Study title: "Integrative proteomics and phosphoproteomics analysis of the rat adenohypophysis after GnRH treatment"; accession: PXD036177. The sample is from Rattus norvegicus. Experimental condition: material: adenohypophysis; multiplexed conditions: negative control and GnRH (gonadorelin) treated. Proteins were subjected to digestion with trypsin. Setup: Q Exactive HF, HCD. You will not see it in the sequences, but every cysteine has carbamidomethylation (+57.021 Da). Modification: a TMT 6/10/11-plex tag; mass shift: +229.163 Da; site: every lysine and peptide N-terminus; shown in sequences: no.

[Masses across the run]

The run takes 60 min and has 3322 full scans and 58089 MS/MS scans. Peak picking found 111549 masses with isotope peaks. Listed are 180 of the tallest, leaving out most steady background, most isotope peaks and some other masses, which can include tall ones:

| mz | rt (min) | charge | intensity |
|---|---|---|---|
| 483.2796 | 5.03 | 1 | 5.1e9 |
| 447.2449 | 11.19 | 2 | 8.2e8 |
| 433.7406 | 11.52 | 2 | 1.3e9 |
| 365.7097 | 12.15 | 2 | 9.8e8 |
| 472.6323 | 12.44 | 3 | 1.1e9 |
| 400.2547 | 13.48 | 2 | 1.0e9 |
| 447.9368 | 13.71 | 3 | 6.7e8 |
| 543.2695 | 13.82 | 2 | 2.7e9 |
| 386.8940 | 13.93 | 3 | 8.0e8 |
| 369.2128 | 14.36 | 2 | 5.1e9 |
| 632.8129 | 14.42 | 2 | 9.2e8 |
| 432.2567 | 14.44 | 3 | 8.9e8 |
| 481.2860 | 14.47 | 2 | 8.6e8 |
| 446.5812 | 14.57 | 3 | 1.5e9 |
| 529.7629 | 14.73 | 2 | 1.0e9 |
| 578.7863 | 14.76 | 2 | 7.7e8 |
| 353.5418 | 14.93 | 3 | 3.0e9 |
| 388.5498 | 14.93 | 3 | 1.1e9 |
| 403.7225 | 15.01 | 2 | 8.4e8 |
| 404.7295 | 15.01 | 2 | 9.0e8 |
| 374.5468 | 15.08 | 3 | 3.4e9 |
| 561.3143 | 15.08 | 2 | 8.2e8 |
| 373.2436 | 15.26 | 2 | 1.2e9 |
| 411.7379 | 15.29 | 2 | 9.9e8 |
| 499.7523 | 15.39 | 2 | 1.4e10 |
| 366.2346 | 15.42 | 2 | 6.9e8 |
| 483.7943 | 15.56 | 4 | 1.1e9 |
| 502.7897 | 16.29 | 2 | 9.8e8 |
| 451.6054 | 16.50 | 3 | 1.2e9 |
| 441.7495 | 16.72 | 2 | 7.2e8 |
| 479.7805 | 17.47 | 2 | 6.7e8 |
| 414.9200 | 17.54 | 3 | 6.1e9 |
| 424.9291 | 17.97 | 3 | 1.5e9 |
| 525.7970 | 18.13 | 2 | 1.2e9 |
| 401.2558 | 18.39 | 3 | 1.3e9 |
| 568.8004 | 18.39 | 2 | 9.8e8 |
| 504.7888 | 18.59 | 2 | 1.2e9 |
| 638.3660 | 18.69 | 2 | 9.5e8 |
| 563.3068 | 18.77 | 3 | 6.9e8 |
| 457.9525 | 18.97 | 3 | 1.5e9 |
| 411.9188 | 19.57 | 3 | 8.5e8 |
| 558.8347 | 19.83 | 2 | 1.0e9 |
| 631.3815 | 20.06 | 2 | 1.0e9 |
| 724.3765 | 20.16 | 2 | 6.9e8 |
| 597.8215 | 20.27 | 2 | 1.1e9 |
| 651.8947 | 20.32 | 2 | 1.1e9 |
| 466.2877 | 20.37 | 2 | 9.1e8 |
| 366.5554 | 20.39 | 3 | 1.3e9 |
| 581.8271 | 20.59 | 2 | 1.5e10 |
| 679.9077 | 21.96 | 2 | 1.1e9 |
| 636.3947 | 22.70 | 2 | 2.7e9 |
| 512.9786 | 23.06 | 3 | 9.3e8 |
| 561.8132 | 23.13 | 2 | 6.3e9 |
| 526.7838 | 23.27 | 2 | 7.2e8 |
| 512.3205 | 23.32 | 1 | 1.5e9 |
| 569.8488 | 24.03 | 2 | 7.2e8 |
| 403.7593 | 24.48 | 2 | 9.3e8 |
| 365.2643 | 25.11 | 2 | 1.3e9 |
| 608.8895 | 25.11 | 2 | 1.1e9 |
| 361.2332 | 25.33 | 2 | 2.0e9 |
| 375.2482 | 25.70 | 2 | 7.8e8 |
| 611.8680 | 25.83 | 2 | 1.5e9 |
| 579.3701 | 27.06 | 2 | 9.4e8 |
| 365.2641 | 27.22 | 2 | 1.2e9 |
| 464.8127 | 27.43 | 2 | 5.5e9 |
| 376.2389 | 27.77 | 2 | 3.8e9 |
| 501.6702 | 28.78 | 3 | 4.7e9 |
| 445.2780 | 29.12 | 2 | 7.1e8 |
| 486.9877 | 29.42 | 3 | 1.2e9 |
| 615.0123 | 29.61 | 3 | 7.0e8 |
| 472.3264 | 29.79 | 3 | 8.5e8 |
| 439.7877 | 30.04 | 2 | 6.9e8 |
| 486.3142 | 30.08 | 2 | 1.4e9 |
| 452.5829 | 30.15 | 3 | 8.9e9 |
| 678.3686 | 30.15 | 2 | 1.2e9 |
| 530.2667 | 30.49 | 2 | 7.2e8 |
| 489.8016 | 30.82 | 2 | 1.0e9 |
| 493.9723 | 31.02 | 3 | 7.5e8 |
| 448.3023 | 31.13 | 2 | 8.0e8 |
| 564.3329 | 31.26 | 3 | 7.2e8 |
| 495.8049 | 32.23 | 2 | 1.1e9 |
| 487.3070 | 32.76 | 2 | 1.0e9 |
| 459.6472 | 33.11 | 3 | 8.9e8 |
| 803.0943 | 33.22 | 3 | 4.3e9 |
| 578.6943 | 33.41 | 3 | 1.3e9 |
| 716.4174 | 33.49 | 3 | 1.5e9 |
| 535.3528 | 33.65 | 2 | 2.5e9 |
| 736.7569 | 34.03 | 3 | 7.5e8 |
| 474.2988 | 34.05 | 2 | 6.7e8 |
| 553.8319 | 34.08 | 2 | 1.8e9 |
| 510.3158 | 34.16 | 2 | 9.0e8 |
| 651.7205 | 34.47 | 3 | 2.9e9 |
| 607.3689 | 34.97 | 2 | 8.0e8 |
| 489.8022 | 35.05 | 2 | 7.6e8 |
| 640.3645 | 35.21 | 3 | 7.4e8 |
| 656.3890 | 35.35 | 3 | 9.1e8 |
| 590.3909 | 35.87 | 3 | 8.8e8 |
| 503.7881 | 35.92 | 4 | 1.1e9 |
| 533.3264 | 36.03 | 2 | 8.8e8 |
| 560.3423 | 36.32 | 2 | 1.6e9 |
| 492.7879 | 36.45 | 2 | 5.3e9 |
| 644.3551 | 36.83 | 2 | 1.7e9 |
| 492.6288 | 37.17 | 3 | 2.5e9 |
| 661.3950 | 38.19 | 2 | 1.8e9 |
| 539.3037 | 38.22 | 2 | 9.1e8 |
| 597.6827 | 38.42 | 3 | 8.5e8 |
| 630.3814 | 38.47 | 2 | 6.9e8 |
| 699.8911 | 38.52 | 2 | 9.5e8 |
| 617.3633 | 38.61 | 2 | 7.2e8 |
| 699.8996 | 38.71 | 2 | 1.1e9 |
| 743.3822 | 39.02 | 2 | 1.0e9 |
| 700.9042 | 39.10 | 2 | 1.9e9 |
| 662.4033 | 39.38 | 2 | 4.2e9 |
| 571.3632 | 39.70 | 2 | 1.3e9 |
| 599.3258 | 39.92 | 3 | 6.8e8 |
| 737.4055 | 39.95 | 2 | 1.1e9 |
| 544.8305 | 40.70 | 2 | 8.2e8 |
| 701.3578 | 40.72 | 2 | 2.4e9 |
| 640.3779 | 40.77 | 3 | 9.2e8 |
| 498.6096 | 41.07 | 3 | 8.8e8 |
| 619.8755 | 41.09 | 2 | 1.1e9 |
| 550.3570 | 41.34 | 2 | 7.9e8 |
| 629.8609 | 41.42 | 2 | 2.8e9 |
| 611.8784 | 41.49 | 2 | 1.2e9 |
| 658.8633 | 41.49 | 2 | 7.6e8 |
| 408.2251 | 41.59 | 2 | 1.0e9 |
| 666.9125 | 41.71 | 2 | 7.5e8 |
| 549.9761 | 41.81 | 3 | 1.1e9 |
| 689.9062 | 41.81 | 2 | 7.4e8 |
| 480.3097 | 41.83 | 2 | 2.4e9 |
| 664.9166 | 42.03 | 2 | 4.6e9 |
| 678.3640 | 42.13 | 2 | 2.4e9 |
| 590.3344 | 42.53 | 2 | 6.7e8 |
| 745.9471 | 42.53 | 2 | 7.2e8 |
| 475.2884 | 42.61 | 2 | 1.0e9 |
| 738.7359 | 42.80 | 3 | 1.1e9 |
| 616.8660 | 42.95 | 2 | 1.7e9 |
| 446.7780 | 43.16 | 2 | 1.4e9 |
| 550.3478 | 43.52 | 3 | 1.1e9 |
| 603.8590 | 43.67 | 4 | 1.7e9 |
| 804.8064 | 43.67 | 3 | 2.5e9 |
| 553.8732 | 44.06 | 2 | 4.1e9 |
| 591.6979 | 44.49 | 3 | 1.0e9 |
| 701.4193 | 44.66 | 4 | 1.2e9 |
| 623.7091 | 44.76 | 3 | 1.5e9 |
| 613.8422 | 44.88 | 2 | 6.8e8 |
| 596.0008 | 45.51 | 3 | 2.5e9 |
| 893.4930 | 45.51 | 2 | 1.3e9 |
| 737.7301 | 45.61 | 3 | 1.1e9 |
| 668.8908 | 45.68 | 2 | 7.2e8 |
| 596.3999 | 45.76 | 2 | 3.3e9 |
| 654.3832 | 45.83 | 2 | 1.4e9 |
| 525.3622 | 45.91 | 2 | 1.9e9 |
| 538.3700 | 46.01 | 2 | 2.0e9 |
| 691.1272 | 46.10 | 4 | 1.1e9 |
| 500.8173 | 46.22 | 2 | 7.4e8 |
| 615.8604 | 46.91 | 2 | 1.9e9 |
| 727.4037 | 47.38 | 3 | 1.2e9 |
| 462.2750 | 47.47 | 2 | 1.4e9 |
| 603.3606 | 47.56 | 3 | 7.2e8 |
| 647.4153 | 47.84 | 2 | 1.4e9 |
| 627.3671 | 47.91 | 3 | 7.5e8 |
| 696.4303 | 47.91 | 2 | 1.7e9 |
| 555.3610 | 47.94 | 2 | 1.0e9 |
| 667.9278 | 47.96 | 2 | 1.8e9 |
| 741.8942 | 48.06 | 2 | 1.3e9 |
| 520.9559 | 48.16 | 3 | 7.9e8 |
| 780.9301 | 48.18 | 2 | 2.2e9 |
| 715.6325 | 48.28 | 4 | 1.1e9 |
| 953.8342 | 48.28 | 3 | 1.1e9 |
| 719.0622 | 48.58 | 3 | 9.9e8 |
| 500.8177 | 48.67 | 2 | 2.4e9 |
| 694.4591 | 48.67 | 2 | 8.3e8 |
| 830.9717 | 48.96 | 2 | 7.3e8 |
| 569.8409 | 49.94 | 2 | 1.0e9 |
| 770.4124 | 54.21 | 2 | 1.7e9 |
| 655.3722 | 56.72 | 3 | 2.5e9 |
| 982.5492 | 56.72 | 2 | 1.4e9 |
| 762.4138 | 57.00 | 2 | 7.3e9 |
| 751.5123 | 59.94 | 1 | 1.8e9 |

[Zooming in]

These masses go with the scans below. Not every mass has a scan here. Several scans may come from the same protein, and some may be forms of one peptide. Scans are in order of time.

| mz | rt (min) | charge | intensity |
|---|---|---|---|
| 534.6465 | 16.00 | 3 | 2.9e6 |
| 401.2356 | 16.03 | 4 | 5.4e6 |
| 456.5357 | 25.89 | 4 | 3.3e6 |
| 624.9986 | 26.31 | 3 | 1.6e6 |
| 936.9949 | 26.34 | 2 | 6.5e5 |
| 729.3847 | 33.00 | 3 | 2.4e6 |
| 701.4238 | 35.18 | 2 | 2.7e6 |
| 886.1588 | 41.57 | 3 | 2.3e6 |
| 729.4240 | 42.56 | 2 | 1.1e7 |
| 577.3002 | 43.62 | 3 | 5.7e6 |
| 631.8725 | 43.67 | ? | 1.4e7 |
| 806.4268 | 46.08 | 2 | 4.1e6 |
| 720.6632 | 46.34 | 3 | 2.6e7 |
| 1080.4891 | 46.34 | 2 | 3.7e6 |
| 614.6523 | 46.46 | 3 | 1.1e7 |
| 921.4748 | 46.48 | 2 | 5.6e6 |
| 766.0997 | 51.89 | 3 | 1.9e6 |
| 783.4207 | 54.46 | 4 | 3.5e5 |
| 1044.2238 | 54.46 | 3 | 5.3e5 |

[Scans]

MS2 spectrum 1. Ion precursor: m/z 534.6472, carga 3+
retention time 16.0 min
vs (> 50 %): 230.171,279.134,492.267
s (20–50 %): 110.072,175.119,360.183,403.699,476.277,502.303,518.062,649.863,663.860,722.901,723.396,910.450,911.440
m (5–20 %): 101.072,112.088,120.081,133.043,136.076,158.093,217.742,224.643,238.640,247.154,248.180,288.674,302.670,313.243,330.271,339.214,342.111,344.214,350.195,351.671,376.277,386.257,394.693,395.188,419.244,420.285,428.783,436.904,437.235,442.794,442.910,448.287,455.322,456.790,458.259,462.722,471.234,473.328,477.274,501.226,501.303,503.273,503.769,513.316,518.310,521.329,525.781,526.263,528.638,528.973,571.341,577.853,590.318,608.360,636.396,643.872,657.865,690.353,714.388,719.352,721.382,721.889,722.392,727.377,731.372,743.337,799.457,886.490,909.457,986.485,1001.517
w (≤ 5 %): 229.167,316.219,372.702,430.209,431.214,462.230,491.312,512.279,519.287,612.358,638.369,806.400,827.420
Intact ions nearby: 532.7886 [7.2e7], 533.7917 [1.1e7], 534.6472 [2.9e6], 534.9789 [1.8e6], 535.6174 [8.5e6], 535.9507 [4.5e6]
Ranked matches: {"KTSHLECIR": "strong, 90%"}
Source protein: Inhibitor of carbonic anhydrase (Inhca, A0ABK0LXQ3)
Peak identities:
* 230.171 = intact tag
* 175.119 = y1
* 110.072 = H immonium
* 456.790 = b4²⁺
* 133.043 = C(cam) immonium
* 577.853 = b6²⁺
* 158.093 = y1-NH3
* 112.088 = R-NH3 immonium
* 528.973 = parent-NH3³⁺
* 690.353 = y5
* 657.865 = b7²⁺
* 528.638 = parent-H2O³⁺
* 431.214 = y3-NH3
* 827.420 = y6

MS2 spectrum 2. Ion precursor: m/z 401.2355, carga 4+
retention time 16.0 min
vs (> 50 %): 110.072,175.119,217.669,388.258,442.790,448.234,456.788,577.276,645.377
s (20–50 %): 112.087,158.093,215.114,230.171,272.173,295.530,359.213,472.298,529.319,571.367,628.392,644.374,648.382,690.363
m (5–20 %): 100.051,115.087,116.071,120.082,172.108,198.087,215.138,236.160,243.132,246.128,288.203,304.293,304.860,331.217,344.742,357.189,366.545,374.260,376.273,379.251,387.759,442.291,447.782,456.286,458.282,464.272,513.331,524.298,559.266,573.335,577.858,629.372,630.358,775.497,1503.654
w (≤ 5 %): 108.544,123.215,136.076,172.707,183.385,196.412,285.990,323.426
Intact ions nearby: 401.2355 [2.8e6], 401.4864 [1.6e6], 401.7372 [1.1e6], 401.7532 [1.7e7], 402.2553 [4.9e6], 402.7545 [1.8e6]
The same neutral mass as scan 1, at another charge and at about the same time. The peaks in common include that scan's b4²⁺, b6²⁺, y1 and y5.
Ranked matches: {"KTSHLECIR": "very strong, 99%"}
Source protein: Inhibitor of carbonic anhydrase (Inhca, A0ABK0LXQ3)
Peak identities:
* 175.119 = y1
* 456.788 = b4²⁺
* 577.276 = y4
* 110.072 = H immonium
* 388.258 = b3²⁺
* 448.234 = y3
* 230.171 = intact tag
* 158.093 = y1-NH3
* 690.363 = y5
* 112.087 = R-NH3 immonium
* 559.266 = y4-H2O
* 513.331 = b5²⁺
* 288.203 = y2
* 379.251 = b3-H2O²⁺
* 447.782 = b4-H2O²⁺
* 243.132 = LE internal
* 344.742 = b2²⁺
* 215.138 = LE-CO internal
* 304.860 = b4³⁺
* 577.858 = b6²⁺

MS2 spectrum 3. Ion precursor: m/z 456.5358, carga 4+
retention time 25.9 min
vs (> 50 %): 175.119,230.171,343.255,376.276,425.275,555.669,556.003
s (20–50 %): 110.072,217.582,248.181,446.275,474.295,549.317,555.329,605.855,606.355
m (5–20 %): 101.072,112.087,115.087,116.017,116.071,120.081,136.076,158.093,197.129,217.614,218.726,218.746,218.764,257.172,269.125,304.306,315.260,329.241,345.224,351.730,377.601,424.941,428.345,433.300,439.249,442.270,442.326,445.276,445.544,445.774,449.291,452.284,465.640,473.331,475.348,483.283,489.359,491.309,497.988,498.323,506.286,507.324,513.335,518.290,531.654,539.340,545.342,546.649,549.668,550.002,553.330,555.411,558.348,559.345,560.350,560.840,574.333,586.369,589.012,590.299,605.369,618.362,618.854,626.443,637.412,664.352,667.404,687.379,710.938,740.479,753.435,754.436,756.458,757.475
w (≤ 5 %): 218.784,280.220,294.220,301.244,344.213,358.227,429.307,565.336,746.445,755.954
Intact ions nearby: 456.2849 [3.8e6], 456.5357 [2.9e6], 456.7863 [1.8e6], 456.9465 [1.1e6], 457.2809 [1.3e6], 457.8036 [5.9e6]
Ranked matches: {"KDKVDFVQR via the M+1 peak": "very strong, 98%"}
Source protein: Inhibitor of carbonic anhydrase (Inhca, A0ABK0LXQ3)
Peak identities:
* 230.171 = intact tag
* 175.119 = y1
* 425.275 = b5³⁺
* 549.317 = y4
* 474.295 = b6³⁺
* 560.840 = y7²⁺
* 351.730 = b2²⁺
* 507.324 = b7³⁺
* 120.081 = F immonium
* 158.093 = y1-NH3
* 101.072 = Q immonium
* 112.087 = R-NH3 immonium
* 550.002 = b8³⁺
* 710.938 = b6²⁺
* 664.352 = y5
* 637.412 = b5²⁺
* 618.362 = y8²⁺
* 294.220 = b1²⁺

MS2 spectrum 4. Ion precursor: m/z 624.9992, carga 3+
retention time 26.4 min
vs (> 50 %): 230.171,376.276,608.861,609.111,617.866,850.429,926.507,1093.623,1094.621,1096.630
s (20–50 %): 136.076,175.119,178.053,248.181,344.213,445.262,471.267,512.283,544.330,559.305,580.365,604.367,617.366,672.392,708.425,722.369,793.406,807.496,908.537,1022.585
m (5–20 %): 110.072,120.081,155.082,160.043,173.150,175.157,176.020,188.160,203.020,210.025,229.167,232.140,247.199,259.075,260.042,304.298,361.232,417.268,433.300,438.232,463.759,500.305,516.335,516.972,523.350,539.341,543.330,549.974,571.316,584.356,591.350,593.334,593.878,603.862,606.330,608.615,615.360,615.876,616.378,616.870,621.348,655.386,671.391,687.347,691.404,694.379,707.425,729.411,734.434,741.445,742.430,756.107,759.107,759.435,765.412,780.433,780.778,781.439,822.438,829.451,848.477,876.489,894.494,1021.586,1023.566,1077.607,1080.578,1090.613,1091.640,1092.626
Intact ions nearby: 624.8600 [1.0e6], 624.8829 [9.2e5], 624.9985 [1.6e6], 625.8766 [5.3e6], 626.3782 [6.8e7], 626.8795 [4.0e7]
Ranked matches: {"ASGNYAGPPSSALPAQR": "very strong, 99%"}
Source protein: AT hook, DNA binding motif, containing 1 (Ahdc1, D4A5R3)
Peak identities:
* 230.171 = intact tag
* 850.429 = b7
* 926.507 = y9
* 512.283 = y10²⁺
* 559.305 = b4
* 136.076 = Y immonium
* 722.369 = b5
* 445.262 = b3
* 471.267 = y4
* 793.406 = b6
* 175.119 = y1
* 742.430 = y7
* 829.451 = y8
* 1080.578 = y11
* 655.386 = y6
* 584.356 = y5
* 694.379 = a5
* 765.412 = a6
* 417.268 = a3
* 1023.566 = y10
* 463.759 = y9²⁺
* 822.438 = a7

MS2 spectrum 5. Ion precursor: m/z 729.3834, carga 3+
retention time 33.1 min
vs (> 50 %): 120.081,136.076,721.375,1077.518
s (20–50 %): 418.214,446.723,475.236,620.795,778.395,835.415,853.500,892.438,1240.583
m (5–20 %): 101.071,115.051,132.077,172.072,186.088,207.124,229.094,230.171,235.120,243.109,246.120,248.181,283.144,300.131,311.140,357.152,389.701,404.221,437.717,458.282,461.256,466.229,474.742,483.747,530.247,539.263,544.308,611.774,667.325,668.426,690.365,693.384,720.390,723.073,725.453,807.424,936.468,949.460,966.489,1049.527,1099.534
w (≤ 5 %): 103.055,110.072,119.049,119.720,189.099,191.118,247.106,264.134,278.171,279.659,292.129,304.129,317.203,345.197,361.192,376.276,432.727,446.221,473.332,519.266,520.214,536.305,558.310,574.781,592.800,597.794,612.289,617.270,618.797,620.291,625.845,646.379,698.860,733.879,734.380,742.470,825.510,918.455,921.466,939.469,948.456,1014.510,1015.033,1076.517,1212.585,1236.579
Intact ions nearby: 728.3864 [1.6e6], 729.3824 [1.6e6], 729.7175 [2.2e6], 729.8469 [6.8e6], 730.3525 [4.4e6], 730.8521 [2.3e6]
Ranked matches: {"DLPLGQPHYESPSCK": "very strong, 99%"}
Source protein: AT hook, DNA binding motif, containing 1 (Ahdc1, D4A5R3)
Peak identities:
* 136.076 = Y immonium
* 853.500 = b6
* 720.390 = y4
* 807.424 = y5
* 1099.534 = y7
* 936.468 = y6
* 544.308 = b8²⁺
* 230.171 = intact tag
* 101.071 = Q immonium
* 667.325 = y9²⁺
* 458.282 = b2
* 690.365 = b10²⁺
* 725.453 = b5
* 404.221 = y5²⁺
* 668.426 = b4
* 376.276 = y1
* 345.197 = b1
* 110.072 = H immonium
* 825.510 = a6
* 625.845 = b9²⁺
* 317.203 = a1
* 734.380 = b11²⁺ iso1
* 733.879 = b11²⁺
* 921.466 = y14²⁺
* 536.305 = y2
* 918.455 = y6-H2O
* 618.797 = y8²⁺
* 1236.579 = y8

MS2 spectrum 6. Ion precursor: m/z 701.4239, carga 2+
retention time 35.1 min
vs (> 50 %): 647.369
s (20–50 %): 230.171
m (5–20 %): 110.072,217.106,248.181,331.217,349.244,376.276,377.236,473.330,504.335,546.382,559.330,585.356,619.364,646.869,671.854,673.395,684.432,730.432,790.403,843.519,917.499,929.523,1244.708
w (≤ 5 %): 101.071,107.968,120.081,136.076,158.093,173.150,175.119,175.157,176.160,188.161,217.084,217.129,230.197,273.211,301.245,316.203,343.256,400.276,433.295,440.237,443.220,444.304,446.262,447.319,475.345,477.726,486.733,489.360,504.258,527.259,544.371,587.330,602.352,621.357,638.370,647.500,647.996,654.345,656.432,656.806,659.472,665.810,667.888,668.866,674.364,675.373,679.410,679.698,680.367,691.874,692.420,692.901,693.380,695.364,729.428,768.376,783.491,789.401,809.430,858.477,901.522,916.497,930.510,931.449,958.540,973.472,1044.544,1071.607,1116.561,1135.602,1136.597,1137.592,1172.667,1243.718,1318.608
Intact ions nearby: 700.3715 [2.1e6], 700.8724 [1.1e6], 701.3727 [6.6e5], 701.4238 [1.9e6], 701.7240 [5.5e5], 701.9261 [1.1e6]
Ranked matches: {"LTENLSALRR": "weak, 40%", "none of these": "weak, 60%"}
Source protein: Bicaudal D homolog 2 (Drosophila) (Bicd2, Q496Z1), if the peptide is right
Peak identities:
* 230.171 = intact tag
* 585.356 = y5-NH3
* 331.217 = y2
* 175.119 = y1
* 692.420 = parent-H2O²⁺
* 444.304 = b2
* 958.540 = b7
* 1071.607 = b8
* 692.901 = parent-NH3²⁺
* 343.256 = b1
* 158.093 = y1-NH3

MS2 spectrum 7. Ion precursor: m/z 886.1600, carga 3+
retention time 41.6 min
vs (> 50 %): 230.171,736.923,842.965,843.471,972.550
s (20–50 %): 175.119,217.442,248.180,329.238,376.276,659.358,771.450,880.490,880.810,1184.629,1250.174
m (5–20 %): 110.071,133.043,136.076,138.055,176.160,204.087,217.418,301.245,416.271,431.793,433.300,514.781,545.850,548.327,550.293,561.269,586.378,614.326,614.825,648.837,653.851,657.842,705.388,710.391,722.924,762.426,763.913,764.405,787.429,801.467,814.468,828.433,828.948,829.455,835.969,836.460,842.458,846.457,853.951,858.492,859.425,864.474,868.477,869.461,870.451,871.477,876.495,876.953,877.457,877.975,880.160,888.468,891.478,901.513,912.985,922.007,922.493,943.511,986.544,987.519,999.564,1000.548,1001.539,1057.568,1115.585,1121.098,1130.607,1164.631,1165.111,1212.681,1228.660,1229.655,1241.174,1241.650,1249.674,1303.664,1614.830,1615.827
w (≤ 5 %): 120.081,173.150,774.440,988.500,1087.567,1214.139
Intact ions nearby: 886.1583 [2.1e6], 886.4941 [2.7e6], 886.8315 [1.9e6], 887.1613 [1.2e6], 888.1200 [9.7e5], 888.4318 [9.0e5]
Ranked matches: {"VSQDLDVEKPDASPTSLQLR": "very strong, 99%"}
Source protein: SAM and SH3 domain containing 1 (Sash1, A0A8I6GLI1)
Peak identities:
* 843.471 = b11²⁺ iso1
* 842.965 = b11²⁺
* 736.923 = b9²⁺
* 230.171 = intact tag
* 972.550 = y9
* 1184.629 = y11
* 175.119 = y1
* 659.358 = b4
* 880.490 = parent-NH3³⁺
* 329.238 = b1
* 771.450 = y12²⁺
* 1164.631 = y19²⁺
* 999.564 = y16²⁺
* 1115.585 = b8
* 880.160 = parent-H2O³⁺
* 814.468 = y7
* 922.007 = b13²⁺
* 301.245 = a1
* 876.495 = y14-H2O²⁺
* 416.271 = b2
* 869.461 = b6-H2O
* 835.969 = y13²⁺
* 986.544 = b7
* 901.513 = y8
* 1121.098 = b17²⁺
* 912.985 = b13-H2O²⁺
* 586.378 = VEK internal
* 870.451 = b6-NH3
* 1087.567 = y10

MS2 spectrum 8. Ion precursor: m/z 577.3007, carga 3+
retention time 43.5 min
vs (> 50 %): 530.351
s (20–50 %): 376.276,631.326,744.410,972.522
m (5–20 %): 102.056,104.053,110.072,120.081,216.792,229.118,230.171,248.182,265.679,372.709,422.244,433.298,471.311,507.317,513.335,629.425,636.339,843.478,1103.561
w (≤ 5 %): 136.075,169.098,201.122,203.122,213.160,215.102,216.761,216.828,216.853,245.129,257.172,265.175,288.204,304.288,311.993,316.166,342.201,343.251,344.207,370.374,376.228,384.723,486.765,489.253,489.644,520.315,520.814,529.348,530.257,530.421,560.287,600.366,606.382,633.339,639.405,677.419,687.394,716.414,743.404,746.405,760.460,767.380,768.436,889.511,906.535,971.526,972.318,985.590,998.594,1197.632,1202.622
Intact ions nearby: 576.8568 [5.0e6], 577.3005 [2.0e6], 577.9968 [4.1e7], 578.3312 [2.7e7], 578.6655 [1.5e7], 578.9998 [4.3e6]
Ranked matches: {"MFQMFESSHK": "very strong, 99%"}
Source protein: Inhibitor of carbonic anhydrase (Inhca, A0ABK0LXQ3)
Peak identities:
* 376.276 = y1
* 104.053 = M immonium
* 120.081 = F immonium
* 230.171 = intact tag
* 110.072 = H immonium
* 102.056 = E immonium
* 636.339 = b3
* 513.335 = y2
* 767.380 = b4
* 257.172 = y2²⁺
* 687.394 = y4
* 600.366 = y3
* 344.207 = y4²⁺

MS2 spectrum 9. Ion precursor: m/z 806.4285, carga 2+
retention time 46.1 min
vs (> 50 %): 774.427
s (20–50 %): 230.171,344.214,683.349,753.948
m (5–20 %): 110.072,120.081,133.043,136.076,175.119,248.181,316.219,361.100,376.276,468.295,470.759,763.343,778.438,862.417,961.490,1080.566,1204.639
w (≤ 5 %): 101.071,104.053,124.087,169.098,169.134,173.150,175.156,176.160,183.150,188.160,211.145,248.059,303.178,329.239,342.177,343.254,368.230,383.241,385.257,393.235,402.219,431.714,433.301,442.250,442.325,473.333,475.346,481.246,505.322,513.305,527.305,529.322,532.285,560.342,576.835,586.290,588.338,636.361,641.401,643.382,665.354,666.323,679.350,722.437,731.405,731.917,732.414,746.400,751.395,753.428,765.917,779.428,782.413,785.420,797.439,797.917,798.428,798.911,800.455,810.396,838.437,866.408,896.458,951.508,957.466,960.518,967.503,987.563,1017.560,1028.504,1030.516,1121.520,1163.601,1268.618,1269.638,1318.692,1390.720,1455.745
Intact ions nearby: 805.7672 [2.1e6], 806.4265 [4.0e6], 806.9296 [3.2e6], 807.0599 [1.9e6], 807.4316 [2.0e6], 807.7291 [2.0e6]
Ranked matches: {"NPFYSLEM(+15.99)PIR": "very strong, 99%"}
Source protein: Trafficking protein particle complex subunit 4 (Trappc4, Q69BT7)
Peak identities:
* 774.427 = y6
* 230.171 = intact tag
* 344.214 = b1
* 175.119 = y1
* 1204.639 = y10-CH4SO
* 120.081 = F immonium
* 136.076 = Y immonium
* 1080.566 = b7
* 316.219 = a1
* 468.295 = y4-CH4SO
* 368.230 = y3-NH3
* 751.395 = b4
* 1268.618 = y10
* 960.518 = y8-CH4SO
* 797.917 = parent-NH3²⁺
* 104.053 = M immonium
* 588.338 = b3
* 586.290 = y9²⁺
* 385.257 = y3
* 532.285 = y4
* 560.342 = a3
* 951.508 = b6
* 838.437 = b5
* 1163.601 = b8-CH4SO

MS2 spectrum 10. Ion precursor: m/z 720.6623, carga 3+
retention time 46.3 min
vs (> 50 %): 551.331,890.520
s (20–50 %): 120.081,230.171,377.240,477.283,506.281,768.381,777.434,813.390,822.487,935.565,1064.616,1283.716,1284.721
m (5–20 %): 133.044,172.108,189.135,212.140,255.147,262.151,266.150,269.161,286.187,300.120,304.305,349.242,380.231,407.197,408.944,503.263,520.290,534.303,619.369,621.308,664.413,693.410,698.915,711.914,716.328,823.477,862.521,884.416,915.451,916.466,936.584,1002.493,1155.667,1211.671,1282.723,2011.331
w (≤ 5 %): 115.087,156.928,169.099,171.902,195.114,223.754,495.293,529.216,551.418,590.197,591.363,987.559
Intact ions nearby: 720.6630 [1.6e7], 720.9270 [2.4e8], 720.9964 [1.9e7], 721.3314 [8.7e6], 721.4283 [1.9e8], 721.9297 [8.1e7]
Ranked matches: {"FDEFFSGGCAPGANPDSR": "very strong, 98%"}
Source protein: Inhibitor of carbonic anhydrase (Inhca, A0ABK0LXQ3)
Peak identities:
* 230.171 = intact tag
* 813.390 = y8
* 377.240 = b1
* 120.081 = F immonium
* 768.381 = b4
* 262.151 = y2
* 349.242 = a1
* 915.451 = b5
* 716.328 = y7
* 407.197 = y8²⁺
* 621.308 = b3
* 1002.493 = b6
* 884.416 = y9
* 133.044 = C(cam) immonium

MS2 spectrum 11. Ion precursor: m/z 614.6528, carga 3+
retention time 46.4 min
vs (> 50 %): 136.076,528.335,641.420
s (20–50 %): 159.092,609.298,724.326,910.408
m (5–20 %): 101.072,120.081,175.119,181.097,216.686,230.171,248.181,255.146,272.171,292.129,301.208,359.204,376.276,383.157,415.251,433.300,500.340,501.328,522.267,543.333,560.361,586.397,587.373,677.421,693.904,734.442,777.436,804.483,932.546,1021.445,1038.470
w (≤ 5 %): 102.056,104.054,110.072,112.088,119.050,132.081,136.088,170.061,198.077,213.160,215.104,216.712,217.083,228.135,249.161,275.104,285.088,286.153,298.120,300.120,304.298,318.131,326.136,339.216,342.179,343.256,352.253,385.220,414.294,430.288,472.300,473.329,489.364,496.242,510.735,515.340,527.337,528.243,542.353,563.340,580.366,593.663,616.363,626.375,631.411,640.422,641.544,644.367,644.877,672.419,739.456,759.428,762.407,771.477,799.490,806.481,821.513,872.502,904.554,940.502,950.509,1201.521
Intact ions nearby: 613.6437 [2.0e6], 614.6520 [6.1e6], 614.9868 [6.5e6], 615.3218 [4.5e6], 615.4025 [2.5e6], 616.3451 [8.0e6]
Ranked matches: {"AGGLIYQWDSYSPR": "very strong, 99%"}
Source protein: Trafficking protein particle complex subunit 4 (Trappc4, Q69BT7)
Peak identities:
* 136.076 = Y immonium
* 641.420 = b5
* 528.335 = b4
* 724.326 = y6
* 609.298 = y5
* 910.408 = y7
* 159.092 = W immonium
* 230.171 = intact tag
* 804.483 = b6
* 500.340 = a4
* 175.119 = y1
* 415.251 = b3
* 255.146 = y2-NH3
* 932.546 = b7
* 101.072 = Q immonium
* 292.129 = YQ internal
* 359.204 = y3
* 1038.470 = y8
* 272.171 = y2
* 1021.445 = y8-NH3
* 522.267 = y4
* 301.208 = b1
* 1201.521 = y9
* 342.179 = y3-NH3
* 228.135 = GGL internal
* 112.088 = R-NH3 immonium
* 510.735 = y8-H2O²⁺

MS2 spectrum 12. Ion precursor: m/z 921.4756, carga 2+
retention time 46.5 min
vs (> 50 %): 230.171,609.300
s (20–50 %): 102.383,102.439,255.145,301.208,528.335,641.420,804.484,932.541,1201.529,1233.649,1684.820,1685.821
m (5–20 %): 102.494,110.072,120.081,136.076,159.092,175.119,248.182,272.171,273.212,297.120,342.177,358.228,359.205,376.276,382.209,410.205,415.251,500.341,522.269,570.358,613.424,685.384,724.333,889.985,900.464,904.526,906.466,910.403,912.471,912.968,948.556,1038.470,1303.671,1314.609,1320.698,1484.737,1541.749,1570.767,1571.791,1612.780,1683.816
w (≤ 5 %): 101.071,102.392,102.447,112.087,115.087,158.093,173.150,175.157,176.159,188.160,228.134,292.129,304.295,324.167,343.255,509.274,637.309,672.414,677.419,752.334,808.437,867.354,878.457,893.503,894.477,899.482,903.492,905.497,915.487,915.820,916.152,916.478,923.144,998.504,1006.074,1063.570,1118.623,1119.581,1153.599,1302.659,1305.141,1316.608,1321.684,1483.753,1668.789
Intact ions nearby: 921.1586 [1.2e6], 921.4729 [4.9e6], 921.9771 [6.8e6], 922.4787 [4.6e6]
The same neutral mass as scan 11, at another charge and at about the same time. Shared peaks include that scan's y2, y3, y4, y5, y6, y7, y8 and y9.
Ranked matches: {"AGGLIYQWDSYSPR": "very strong, 99%"}
Source protein: Trafficking protein particle complex subunit 4 (Trappc4, Q69BT7)
Peak identities:
* 609.300 = y5
* 230.171 = intact tag
* 641.420 = b5
* 1233.649 = b9
* 528.335 = b4
* 255.145 = y2-NH3
* 301.208 = b1
* 932.541 = b7
* 804.484 = b6
* 1201.529 = y9
* 912.968 = parent-NH3²⁺
* 272.171 = y2
* 136.076 = Y immonium
* 273.212 = a1
* 912.471 = parent-H2O²⁺
* 415.251 = b3
* 500.341 = a4
* 1541.749 = y13
* 175.119 = y1
* 342.177 = y3-NH3
* 358.228 = b2
* 359.205 = y3
* 1314.609 = y10
* 1038.470 = y8
* 910.403 = y7
* 159.092 = W immonium
* 613.424 = a5
* 724.333 = y6
* 1303.671 = b10-H2O iso1
* 522.269 = y4
* 1570.767 = b12
* 1483.753 = b11
* 1118.623 = b8
* 112.087 = R-NH3 immonium
* 292.129 = YQ internal
* 1302.659 = b10-H2O
* 158.093 = y1-NH3
* 101.071 = Q immonium
* 228.134 = GGL internal

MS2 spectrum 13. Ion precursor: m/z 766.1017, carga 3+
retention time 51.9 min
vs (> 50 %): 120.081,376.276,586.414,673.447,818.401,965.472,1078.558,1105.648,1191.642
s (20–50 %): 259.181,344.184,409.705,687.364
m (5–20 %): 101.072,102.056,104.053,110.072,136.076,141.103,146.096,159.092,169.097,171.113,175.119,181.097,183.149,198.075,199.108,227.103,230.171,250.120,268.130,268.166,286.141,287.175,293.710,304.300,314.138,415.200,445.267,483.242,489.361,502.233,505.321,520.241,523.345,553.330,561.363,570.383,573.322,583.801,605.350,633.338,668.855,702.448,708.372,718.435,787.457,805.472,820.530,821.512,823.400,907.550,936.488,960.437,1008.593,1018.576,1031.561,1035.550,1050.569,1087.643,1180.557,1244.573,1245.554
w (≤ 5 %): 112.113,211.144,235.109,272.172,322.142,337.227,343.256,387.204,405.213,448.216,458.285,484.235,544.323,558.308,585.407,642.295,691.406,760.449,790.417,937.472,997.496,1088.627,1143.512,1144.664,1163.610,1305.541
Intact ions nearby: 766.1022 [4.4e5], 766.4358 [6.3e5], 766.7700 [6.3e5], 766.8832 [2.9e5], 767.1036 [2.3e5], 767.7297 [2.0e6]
Ranked matches: {"SQQNMFLIPTSFSPLK": "very strong, 99%"}
Source protein: Nipsnap homolog 3A (C. elegans) (Nipsnap3b, A0A8I6G695)
Peak identities:
* 586.414 = y3
* 1105.648 = y8
* 1078.558 = b7
* 120.081 = F immonium
* 965.472 = b6
* 376.276 = y1
* 818.401 = b5
* 673.447 = y4
* 1191.642 = b8
* 687.364 = b4
* 199.108 = PT internal
* 268.130 = PTS-H2O internal
* 230.171 = intact tag
* 104.053 = M immonium
* 907.550 = y6
* 553.330 = y8²⁺
* 805.472 = y12²⁺
* 489.361 = y2
* 171.113 = PT-CO internal
* 520.241 = PTSFS internal
* 573.322 = b3
* 181.097 = PT-H2O internal
* 293.710 = y3²⁺
* 1087.643 = y8-H2O
* 1008.593 = y7
* 286.141 = PTS internal
* 445.267 = b2
* 1050.569 = a7
* 101.072 = Q immonium
* 183.149 = IP-CO internal
* 937.472 = a6
* 235.109 = SF internal
* 1088.627 = y8-NH3
* 211.144 = IP internal
* 544.323 = y8-H2O²⁺
* 322.142 = SFS internal
* 337.227 = y4²⁺

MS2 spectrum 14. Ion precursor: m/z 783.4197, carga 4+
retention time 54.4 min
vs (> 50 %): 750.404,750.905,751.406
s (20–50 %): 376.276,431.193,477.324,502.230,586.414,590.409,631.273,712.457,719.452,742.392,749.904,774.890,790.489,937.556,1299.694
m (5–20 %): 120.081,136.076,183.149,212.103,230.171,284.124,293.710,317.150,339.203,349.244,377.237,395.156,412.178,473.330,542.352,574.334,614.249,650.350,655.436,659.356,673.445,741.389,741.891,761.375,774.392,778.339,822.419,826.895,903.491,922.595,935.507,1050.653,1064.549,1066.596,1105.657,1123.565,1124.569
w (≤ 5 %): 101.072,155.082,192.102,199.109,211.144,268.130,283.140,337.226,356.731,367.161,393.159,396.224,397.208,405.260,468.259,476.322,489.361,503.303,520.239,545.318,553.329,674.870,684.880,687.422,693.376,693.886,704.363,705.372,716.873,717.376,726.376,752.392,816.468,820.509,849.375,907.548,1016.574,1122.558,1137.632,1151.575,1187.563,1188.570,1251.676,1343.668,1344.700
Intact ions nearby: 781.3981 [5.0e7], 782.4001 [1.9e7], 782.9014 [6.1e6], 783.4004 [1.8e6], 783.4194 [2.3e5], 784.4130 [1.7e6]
Against scan 13, the neutral mass is about 834.37 Da heavier. Shared peaks include scan 13's y2, y3, y3²⁺, y4, y4²⁺, y6, y8 and y8²⁺.
Ranked matches: {"ESVNYLESQQNMFLIPTSFSPLK": "very strong, 99%"}
Source protein: Nipsnap homolog 3A (C. elegans) (Nipsnap3b, A0A8I6G695)
Peak identities:
* 586.414 = y3
* 376.276 = y1
* 230.171 = intact tag
* 655.436 = y4-H2O
* 822.419 = b5
* 120.081 = F immonium
* 1105.657 = y8
* 659.356 = b4
* 673.445 = y4
* 136.076 = Y immonium
* 1064.549 = b7
* 935.507 = b6
* 293.710 = y3²⁺
* 489.361 = y2
* 553.329 = y8²⁺
* 907.548 = y6
* 545.318 = b3
* 820.509 = y5
* 101.072 = Q immonium
* 337.226 = y4²⁺
* 1151.575 = b8
Probably mixed in: GAALLGPLQPGELSELASGLAR [z=3] - b4 542.352, y6 574.334, b6 712.457, y9 903.491, b8 922.595, y10 1016.574, b9 1050.653, y13 1299.694

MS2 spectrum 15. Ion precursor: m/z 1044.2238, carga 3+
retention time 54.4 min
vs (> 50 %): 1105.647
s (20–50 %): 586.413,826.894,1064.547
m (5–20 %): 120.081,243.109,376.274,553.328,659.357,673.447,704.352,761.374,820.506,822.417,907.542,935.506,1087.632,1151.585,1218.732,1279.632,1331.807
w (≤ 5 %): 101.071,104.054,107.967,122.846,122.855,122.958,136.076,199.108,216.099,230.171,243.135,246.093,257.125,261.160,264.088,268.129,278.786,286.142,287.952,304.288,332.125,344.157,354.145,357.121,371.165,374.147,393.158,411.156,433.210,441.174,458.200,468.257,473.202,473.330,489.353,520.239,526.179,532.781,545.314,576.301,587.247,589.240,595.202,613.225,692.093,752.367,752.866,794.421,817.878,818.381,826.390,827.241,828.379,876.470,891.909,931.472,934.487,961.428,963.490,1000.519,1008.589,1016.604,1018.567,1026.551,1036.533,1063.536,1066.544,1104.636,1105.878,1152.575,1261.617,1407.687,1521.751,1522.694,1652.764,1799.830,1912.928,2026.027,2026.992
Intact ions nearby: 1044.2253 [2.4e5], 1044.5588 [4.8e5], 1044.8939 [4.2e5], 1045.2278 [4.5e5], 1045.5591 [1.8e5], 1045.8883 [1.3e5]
Same neutral mass as scan 14, at another charge and at about the same time. Shared peaks include scan 14's y1, y2, y3, y4, y5, y6, y8 and y8²⁺.
Ranked matches: {"ESVNYLESQQNMFLIPTSFSPLK": "very strong, 99%"}
Source protein: Nipsnap homolog 3A (C. elegans) (Nipsnap3b, A0A8I6G695)
Peak identities:
* 1105.647 = y8
* 586.413 = y3
* 1064.547 = b7
* 935.506 = b6
* 673.447 = y4
* 822.417 = b5
* 1218.732 = y9
* 376.274 = y1
* 1279.632 = b9
* 553.328 = y8²⁺
* 659.357 = b4
* 820.506 = y5
* 907.542 = y6
* 120.081 = F immonium
* 1151.585 = b8
* 1087.632 = y8-H2O
* 243.109 = QN internal
* 1331.807 = y10
* 458.200 = SQQN internal
* 1407.687 = b10
* 545.314 = b3
* 1261.617 = b9-H2O
* 1008.589 = y7
* 268.129 = PTS-H2O internal
* 1912.928 = b14
* 230.171 = intact tag
* 344.157 = SQQ internal
* 136.076 = Y immonium
* 216.099 = SQ internal
* 199.108 = PT internal
* 246.093 = NM internal
* 374.147 = QNM internal
* 261.160 = FL internal
* 520.239 = NYLE internal
* 1521.751 = b11
* 1652.764 = b12
* 2026.027 = b15
* 1799.830 = b13
* 393.158 = NMF internal
* 794.421 = a5
* 371.165 = QQN internal
* 257.125 = QQ internal
* 286.142 = PTS internal
* 489.353 = y2
* 433.210 = PTSF internal
* 243.135 = LE internal
* 473.202 = ESQQ internal
* 101.071 = Q immonium
* 104.054 = M immonium

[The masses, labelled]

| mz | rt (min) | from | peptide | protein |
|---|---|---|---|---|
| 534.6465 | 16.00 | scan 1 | KTSHLECIR | Inhca |
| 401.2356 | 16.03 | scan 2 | KTSHLECIR | Inhca |
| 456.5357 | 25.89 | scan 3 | KDKVDFVQR via the M+1 peak | Inhca |
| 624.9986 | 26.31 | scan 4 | ASGNYAGPPSSALPAQR | Ahdc1 |
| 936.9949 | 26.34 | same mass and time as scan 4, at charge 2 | ASGNYAGPPSSALPAQR | Ahdc1 |
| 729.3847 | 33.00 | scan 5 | DLPLGQPHYESPSCK | Ahdc1 |
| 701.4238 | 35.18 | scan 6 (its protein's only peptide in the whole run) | LTENLSALRR (only a guess) | Bicd2, if the peptide is right (rests on one peptide) |
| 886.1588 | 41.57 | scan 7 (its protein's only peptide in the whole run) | VSQDLDVEKPDASPTSLQLR | Sash1 (rests on one peptide) |
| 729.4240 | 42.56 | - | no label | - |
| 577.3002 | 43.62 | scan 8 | MFQMFESSHK | Inhca |
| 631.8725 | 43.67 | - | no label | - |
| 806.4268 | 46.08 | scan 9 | NPFYSLEM(+15.99)PIR | Trappc4 |
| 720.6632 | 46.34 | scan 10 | FDEFFSGGCAPGANPDSR | Inhca |
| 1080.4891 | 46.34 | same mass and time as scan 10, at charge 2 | FDEFFSGGCAPGANPDSR | Inhca |
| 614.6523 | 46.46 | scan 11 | AGGLIYQWDSYSPR | Trappc4 |
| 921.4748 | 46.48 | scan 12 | AGGLIYQWDSYSPR | Trappc4 |
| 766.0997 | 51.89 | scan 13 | SQQNMFLIPTSFSPLK | Nipsnap3b |
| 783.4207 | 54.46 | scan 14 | ESVNYLESQQNMFLIPTSFSPLK | Nipsnap3b |
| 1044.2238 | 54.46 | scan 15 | ESVNYLESQQNMFLIPTSFSPLK | Nipsnap3b |

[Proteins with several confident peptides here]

- Scans 1, 2, 3, 8 and 10: 4 peptides of Inhibitor of carbonic anhydrase (Inhca, A0ABK0LXQ3). These scans cover residues 169-177, 604-621, 721-729 and 747-756 of its 808 residues.
- Scans 4 and 5: 2 peptides of AT hook, DNA binding motif, containing 1 (Ahdc1, D4A5R3). These scans cover residues 862-878 and 1437-1451 of its 1592 residues.
- Scans 9, 11 and 12: 2 peptides of Trafficking protein particle complex subunit 4 (Trappc4, Q69BT7). These scans cover residues 12-25 and 184-194 of its 219 residues.
- Scans 13, 14 and 15: 2 peptides of Nipsnap homolog 3A (C. elegans) (Nipsnap3b, A0A8I6G695). These scans cover residues 254-276 of its 276 residues.